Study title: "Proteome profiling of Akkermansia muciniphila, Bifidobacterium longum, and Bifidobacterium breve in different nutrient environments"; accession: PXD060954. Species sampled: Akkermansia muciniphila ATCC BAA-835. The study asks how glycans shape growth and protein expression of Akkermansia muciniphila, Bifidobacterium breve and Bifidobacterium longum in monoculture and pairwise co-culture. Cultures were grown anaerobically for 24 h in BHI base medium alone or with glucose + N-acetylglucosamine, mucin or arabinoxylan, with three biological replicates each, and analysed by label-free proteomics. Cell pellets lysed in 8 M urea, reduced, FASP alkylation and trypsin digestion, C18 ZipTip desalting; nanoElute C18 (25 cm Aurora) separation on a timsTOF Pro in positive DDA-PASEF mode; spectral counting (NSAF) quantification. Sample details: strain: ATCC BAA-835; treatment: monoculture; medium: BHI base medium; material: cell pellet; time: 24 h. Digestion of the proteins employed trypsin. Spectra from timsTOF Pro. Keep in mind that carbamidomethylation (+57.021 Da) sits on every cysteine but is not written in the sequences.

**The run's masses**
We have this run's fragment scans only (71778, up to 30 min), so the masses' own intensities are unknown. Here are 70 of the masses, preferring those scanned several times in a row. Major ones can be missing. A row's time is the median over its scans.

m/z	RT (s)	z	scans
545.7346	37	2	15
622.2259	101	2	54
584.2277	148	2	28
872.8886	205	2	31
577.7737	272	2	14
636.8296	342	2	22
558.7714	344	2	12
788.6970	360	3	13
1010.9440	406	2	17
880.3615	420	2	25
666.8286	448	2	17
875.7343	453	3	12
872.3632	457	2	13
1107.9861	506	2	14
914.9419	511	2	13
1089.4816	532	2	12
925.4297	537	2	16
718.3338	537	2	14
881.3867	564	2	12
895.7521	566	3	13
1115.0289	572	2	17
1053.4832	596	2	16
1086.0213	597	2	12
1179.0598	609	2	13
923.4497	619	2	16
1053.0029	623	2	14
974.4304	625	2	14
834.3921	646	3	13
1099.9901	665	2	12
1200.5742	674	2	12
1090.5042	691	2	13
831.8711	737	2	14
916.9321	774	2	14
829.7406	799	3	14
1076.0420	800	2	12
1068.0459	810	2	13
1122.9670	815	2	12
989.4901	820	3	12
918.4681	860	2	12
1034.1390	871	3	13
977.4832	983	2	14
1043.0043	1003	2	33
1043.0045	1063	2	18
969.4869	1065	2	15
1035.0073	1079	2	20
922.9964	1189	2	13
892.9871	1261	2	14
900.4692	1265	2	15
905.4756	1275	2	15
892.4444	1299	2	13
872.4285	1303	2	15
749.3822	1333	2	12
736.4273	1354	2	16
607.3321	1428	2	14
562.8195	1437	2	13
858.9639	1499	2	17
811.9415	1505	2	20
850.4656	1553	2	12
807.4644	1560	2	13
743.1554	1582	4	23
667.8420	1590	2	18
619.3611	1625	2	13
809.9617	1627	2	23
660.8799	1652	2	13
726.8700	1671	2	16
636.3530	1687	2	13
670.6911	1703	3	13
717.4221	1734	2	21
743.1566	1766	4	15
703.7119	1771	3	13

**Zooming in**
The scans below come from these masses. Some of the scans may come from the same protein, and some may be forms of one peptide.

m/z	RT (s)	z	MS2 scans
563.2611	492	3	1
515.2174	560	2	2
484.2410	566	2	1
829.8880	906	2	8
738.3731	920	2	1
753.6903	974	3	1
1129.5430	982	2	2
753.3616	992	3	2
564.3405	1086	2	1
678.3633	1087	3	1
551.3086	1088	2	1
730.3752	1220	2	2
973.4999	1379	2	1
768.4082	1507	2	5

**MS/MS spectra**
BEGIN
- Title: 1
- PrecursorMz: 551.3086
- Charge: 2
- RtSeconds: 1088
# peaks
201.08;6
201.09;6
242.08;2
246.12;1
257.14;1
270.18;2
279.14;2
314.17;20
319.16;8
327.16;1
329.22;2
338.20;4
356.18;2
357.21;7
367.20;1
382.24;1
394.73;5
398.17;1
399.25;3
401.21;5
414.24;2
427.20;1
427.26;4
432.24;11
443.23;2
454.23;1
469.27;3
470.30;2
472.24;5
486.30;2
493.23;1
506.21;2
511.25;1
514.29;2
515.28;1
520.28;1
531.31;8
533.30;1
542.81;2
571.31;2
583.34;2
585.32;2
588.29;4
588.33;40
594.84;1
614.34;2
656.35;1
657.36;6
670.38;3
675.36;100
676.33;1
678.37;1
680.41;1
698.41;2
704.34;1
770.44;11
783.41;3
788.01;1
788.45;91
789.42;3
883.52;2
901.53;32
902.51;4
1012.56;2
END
Call: AEILSGVLDGK (near certain, 99%)
Annotated peaks: 319.16 is y3, 432.24 is y4, 531.31 is y5, 588.33 is y6, 675.36 is y7, 788.45 is y8, 394.73 is y8^2, 901.53 is y9, 201.09 is b2, 314.17 is b3, 427.26 is b4, 514.29 is b5, 571.31 is b6, 670.38 is b7, 414.24 is y4-H2O, 657.36 is y7-H2O, 770.44 is y8-H2O, 883.52 is y9-H2O, 1012.56 is y10-H2O, 542.81 is precursor-NH3^2, 270.18 is int(GVL)

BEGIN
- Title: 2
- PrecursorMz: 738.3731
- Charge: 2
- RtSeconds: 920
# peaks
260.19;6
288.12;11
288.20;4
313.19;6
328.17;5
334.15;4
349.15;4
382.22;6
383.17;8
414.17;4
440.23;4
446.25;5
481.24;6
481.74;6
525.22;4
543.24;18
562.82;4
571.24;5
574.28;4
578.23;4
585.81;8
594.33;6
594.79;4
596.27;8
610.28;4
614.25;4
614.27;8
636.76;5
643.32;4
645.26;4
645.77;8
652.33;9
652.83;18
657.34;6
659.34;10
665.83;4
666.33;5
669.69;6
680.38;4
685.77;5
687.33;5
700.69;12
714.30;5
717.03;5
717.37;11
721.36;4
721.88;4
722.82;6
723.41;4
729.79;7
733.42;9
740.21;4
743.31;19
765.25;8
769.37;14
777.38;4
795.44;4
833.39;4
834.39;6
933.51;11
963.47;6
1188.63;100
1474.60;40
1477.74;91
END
Call: TADPSAAEAM[Oxidation]IAAIK (very likely, 90%)
Annotated peaks: 260.19 is y2, 733.42 is y7, 933.51 is y9, 1188.63 is y12, 652.33 is y13^2, 288.12 is b3, 543.24 is b6, 614.27 is b7, 743.31 is b8, 585.81 is y12-H2O^2, 643.32 is y13-H2O^2, 525.22 is b6-H2O, 596.27 is b7-H2O

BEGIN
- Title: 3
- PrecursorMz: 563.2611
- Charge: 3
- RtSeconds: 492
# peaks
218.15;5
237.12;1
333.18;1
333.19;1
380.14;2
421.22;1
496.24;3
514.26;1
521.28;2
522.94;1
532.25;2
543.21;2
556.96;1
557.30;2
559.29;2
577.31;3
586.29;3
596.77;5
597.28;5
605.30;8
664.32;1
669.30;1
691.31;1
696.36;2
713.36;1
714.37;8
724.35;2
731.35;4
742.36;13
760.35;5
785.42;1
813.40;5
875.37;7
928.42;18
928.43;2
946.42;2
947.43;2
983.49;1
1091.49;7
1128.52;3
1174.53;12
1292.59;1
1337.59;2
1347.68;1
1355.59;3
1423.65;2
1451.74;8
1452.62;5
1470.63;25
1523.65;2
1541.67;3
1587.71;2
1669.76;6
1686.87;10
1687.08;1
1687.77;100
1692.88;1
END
Call: TYRPSHADYTYDAK (near certain, 99%)
Annotated peaks: 218.15 is y2, 333.18 is y3, 496.24 is y4, 597.28 is y5, 760.35 is y6, 875.37 is y7, 946.42 is y8, 1423.65 is y12, 421.22 is b3, 605.30 is b5, 742.36 is b6, 813.40 is b7, 928.43 is b8, 1091.49 is b9, 596.77 is b10^2, 1355.59 is b11, 1470.63 is b12, 1541.67 is b13, 724.35 is b6-H2O, 1174.53 is b10-H2O, 1337.59 is b11-H2O, 669.30 is b11-H2O^2, 1452.62 is b12-H2O, 1523.65 is b13-H2O, 237.12 is a2, 577.31 is a5, 714.37 is a6, 1687.77 is precursor, 380.14 is int(DYT), 543.21 is int(DYTY), 947.43 is y8 13C

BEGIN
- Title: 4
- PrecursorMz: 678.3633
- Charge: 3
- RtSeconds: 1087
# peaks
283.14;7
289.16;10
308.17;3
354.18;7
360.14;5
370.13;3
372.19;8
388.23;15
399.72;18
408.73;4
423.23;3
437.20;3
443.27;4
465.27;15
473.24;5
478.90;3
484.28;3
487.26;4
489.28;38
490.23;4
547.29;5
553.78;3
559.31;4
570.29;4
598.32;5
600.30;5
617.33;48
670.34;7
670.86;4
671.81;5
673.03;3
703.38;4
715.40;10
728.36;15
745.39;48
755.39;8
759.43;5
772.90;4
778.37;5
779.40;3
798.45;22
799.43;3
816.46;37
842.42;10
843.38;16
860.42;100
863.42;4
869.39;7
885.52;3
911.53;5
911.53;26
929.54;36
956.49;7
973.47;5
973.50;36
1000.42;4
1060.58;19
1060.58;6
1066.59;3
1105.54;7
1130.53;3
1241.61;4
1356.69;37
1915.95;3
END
Call: IGFKPTATLMIDQQTVNR (near certain, 99%)
Annotated peaks: 289.16 is y2, 388.23 is y3, 489.28 is y4, 617.33 is y5, 745.39 is y6, 860.42 is y7, 973.50 is y8, 487.26 is y8^2, 715.40 is b7, 816.46 is b8, 408.73 is b8^2, 929.54 is b9, 465.27 is b9^2, 1060.58 is b10, 772.90 is b14^2, 600.30 is y5-NH3, 728.36 is y6-NH3, 842.42 is y7-H2O, 843.38 is y7-NH3, 956.49 is y8-NH3, 798.45 is b8-H2O, 799.43 is b8-NH3, 399.72 is b8-H2O^2, 911.53 is b9-H2O, 473.24 is int(LMID)

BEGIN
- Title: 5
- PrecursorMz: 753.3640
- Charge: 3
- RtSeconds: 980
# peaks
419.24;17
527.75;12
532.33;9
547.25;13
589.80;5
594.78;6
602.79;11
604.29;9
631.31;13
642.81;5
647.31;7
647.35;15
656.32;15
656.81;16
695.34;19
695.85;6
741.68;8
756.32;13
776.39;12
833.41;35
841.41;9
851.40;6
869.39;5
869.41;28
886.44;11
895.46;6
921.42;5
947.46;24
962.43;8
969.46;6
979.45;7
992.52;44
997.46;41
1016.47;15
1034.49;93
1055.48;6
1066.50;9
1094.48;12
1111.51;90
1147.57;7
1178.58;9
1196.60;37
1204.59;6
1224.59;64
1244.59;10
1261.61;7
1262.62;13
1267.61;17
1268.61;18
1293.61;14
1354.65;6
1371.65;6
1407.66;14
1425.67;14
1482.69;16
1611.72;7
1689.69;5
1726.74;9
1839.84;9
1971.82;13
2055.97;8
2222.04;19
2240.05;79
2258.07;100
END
Call: TTTNHSGGIQGGISNGEDILMR (near certain, 99%)
Annotated peaks: 419.24 is y3, 532.33 is y4, 647.35 is y5, 776.39 is y6, 833.41 is y7, 947.46 is y8, 1034.49 is y9, 1147.57 is y10, 1204.59 is y11, 602.79 is y11^2, 1261.61 is y12, 631.31 is y12^2, 695.34 is y13^2, 2055.97 is y20, 756.32 is b8, 869.41 is b9, 997.46 is b10, 527.75 is b11^2, 1111.51 is b12, 1224.59 is b13, 656.32 is b14^2, 1425.67 is b15, 1482.69 is b16, 1611.72 is b17, 1726.74 is b18, 1839.84 is b19, 1016.47 is y9-H2O, 1244.59 is y12-NH3, 1371.65 is y13-H2O, 969.46 is y19-NH3^2, 851.40 is b9-H2O, 979.45 is b10-H2O, 1094.48 is b12-NH3, 547.25 is b12-H2O^2, 1293.61 is b14-H2O, 647.31 is b14-H2O^2, 1407.66 is b15-H2O, 841.41 is a9, 1196.60 is a13, 2258.07 is precursor, 656.81 is b14^2 13C

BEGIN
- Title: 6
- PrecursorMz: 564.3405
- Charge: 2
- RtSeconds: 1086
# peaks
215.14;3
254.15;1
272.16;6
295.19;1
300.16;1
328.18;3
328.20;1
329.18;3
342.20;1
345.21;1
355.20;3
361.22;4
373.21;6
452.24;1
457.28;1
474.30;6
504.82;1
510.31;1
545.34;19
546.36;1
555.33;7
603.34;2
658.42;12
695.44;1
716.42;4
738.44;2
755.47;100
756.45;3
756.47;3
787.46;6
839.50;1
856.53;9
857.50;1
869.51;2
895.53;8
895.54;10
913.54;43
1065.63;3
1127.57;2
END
Call: TLGTPIAISVR (near certain, 99%)
Annotated peaks: 361.22 is y3, 474.30 is y4, 545.34 is y5, 658.42 is y6, 755.47 is y7, 856.53 is y8, 913.54 is y9, 457.28 is y9^2, 215.14 is b2, 272.16 is b3, 373.21 is b4, 738.44 is y7-NH3, 839.50 is y8-NH3, 895.54 is y9-H2O, 504.82 is y10-H2O^2, 254.15 is b3-H2O, 355.20 is b4-H2O, 452.24 is b5-H2O, 555.33 is precursor-H2O^2

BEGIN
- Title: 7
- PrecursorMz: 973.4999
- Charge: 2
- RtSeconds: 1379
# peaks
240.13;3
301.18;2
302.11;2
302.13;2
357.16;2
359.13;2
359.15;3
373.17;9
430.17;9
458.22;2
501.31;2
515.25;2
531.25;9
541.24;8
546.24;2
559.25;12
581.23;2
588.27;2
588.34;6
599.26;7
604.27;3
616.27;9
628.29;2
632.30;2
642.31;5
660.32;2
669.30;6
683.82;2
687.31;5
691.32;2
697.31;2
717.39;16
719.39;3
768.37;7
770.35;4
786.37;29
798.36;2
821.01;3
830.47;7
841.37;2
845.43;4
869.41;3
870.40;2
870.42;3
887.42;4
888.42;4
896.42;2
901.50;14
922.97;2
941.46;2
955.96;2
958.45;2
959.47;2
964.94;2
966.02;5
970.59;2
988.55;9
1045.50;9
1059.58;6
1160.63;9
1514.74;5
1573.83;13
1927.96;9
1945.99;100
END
Call: ASVDWGAVTASAIESNIVR (near certain, 99%)
Annotated peaks: 501.31 is y4, 588.34 is y5, 717.39 is y6, 830.47 is y7, 901.50 is y8, 988.55 is y9, 1059.58 is y10, 1160.63 is y11, 1573.83 is y15, 373.17 is b4, 559.25 is b5, 616.27 is b6, 687.31 is b7, 786.37 is b8, 887.42 is b9, 958.45 is b10, 1045.50 is b11, 240.13 is b3-H2O, 541.24 is b5-H2O, 669.30 is b7-H2O, 768.37 is b8-H2O, 869.41 is b9-H2O, 531.25 is a5, 1945.99 is precursor, 302.13 is int(SVD), 430.17 is int(DWGA), 888.42 is b9 13C

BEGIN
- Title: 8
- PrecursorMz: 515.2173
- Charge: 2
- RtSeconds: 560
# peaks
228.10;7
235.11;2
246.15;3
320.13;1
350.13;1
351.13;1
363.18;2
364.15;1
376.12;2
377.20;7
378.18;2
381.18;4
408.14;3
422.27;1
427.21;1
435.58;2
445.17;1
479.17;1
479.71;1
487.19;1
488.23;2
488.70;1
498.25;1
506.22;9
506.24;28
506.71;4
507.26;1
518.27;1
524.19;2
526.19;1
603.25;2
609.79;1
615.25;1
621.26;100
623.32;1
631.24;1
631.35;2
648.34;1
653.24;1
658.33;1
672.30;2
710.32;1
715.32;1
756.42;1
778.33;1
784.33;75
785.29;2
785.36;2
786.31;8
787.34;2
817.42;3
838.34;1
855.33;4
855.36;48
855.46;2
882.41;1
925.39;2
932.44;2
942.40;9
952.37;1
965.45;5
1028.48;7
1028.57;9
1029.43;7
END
Call: SSAYDEMAR (near certain, 99%)
Annotated peaks: 246.15 is y2, 377.20 is y3, 506.24 is y4, 621.26 is y5, 784.33 is y6, 855.36 is y7, 942.40 is y8, 524.19 is b5, 653.24 is b6, 488.23 is y4-H2O, 603.25 is y5-H2O, 838.34 is y7-NH3, 228.10 is b3-H2O, 506.22 is precursor-H2O^2, 235.11 is int(AY), 350.13 is int(AYD), 376.12 is int(DEM)

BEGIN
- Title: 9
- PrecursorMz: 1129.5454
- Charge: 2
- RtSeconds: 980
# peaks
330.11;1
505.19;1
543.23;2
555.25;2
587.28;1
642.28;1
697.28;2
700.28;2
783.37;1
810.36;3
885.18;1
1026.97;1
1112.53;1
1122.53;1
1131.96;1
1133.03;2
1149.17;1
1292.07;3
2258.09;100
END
Call: TTTNHSGGIQGGISNGEDILMR (toss-up, 60%)
Annotated peaks: 555.25 is b5, 642.28 is b6, 2258.09 is precursor

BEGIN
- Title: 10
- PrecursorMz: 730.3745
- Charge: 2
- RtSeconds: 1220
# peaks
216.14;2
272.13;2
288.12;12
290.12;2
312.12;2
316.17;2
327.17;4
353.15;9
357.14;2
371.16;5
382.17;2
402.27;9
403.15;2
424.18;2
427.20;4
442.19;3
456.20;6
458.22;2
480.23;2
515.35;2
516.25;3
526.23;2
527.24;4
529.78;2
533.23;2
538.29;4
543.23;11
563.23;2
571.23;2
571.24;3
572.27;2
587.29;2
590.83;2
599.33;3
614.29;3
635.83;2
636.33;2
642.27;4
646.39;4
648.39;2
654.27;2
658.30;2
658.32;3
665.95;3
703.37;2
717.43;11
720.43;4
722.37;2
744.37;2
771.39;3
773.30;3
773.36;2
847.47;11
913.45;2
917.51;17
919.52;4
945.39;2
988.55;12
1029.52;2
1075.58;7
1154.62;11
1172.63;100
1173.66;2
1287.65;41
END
Against scan 2, this peptide measures about 16.00 Da lighter. The peaks in common include scan 2's b3, b6 and b7. Moved by the same mass: that scan's y7 to 717.43, y9 to 917.51, y12 to 1172.63.
Call: TADPSAAEAMIAAIK (near certain, 99%)
Annotated peaks: 402.27 is y4, 515.35 is y5, 646.39 is y6, 717.43 is y7, 917.51 is y9, 988.55 is y10, 1075.58 is y11, 538.29 is y11^2, 1172.63 is y12, 1287.65 is y13, 288.12 is b3, 543.23 is b6, 614.29 is b7, 945.39 is b10, 529.78 is y11-NH3^2, 1154.62 is y12-H2O, 316.17 is int(AMI), 327.17 is int(PSAA), 371.16 is int(ADPS), 456.20 is int(PSAAE)

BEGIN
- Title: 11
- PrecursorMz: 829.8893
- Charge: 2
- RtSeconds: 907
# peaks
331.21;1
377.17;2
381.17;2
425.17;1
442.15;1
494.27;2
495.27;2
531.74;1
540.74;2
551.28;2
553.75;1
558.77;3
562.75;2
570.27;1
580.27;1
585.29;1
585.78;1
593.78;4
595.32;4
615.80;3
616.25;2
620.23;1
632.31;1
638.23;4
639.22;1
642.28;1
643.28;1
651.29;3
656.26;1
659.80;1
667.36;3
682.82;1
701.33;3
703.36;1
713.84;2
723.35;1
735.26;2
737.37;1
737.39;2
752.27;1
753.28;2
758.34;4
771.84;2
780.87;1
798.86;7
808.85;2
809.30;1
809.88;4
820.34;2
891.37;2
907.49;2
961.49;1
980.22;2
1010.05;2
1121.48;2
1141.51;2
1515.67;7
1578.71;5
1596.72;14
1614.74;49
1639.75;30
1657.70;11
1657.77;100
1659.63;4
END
Call: none found

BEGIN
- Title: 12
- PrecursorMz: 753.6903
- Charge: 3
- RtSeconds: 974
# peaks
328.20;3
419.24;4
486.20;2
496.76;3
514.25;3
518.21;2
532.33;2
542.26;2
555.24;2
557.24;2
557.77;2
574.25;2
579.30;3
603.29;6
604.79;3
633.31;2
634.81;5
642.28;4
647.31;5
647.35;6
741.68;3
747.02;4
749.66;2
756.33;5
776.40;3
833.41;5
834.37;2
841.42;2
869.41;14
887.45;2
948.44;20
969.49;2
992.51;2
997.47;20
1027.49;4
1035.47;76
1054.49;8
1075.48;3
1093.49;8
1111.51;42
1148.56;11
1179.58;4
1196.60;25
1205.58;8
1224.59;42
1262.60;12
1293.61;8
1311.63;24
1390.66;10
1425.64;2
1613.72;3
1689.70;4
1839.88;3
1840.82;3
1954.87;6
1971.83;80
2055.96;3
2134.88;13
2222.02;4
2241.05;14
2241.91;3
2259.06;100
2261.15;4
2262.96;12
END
Against scan 5, the neutral mass is about 0.98 Da heavier. The peaks in common include scan 5's b10, b12, b13, y3, y4, y5, y6 and y7. Shifted by that mass: that scan's b19 to 1840.82, y8 to 948.44, y9 to 1035.47, y10 to 1148.56, y11 to 1205.58.
Call: TTTNHSGGIQGGISN[Deamidated]GEDILMR (near certain, 99%)
Annotated peaks: 419.24 is y3, 532.33 is y4, 647.35 is y5, 776.40 is y6, 833.41 is y7, 948.44 is y8, 1035.47 is y9, 1148.56 is y10, 1205.58 is y11, 603.29 is y11^2, 1262.60 is y12, 1390.66 is y13, 642.28 is b6, 756.33 is b8, 869.41 is b9, 997.47 is b10, 1054.49 is b11, 1111.51 is b12, 1224.59 is b13, 1311.63 is b14, 1840.82 is b19, 1093.49 is b12-H2O, 1293.61 is b14-H2O, 647.31 is b14-H2O^2, 1196.60 is a13, 2259.06 is precursor

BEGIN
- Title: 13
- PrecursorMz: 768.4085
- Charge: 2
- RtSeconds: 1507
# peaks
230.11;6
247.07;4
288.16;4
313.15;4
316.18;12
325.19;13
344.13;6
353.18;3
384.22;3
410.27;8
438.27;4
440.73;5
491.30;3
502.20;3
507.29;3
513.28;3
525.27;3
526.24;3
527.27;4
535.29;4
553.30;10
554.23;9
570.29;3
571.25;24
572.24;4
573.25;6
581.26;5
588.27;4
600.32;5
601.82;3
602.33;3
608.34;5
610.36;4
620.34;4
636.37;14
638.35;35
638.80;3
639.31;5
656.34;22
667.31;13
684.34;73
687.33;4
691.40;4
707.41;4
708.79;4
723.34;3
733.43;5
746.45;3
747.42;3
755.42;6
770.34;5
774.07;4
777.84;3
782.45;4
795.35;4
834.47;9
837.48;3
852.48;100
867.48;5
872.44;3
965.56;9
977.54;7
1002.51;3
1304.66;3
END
Call: unidentified

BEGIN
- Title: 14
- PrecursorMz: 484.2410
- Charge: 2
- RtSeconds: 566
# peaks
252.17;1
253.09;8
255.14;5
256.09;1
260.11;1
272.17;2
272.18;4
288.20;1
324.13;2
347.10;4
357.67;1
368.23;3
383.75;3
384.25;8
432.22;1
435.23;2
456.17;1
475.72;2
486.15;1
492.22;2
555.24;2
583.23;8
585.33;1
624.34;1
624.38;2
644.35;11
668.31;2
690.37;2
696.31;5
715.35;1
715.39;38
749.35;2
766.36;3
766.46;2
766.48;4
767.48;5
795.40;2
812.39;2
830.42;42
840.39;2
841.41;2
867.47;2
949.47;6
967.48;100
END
Call: HDACVLPR (near certain, 99%)
Annotated peaks: 272.18 is y2, 644.35 is y5, 715.39 is y6, 830.42 is y7, 253.09 is b2, 324.13 is b3, 583.23 is b5, 696.31 is b6, 255.14 is y2-NH3, 368.23 is y3-NH3, 812.39 is y7-H2O, 668.31 is a6, 475.72 is precursor-NH3^2, 967.48 is precursor, 347.10 is int(DAC)

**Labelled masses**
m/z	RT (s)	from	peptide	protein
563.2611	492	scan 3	TYRPSHADYTYDAK	aroC
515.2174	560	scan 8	SSAYDEMAR	aroC
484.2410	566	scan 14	HDACVLPR	aroC
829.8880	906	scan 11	unassigned	-
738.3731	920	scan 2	TADPSAAEAM[Oxidation]IAAIK	aroC
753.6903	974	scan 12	TTTNHSGGIQGGISN[Deamidated]GEDILMR	aroC
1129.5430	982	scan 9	TTTNHSGGIQGGISNGEDILMR (uncertain)	aroC, if the peptide is right
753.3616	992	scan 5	TTTNHSGGIQGGISNGEDILMR	aroC
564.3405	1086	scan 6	TLGTPIAISVR	aroC
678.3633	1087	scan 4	IGFKPTATLMIDQQTVNR	aroC
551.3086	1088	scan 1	AEILSGVLDGK	aroC
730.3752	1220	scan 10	TADPSAAEAMIAAIK	aroC
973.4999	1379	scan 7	ASVDWGAVTASAIESNIVR	aroC
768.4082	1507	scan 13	unassigned	-

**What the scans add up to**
- Scans 1, 2, 3, 4, 5, 6, 7, 8, 10, 12 and 14: 9 peptides of Chorismate synthase (aroC, B2UNJ5). These scans cover residues 64-85, 91-113, 165-198, 276-315 and 328-335 of its 361 residues. Scan 9 may belong here too.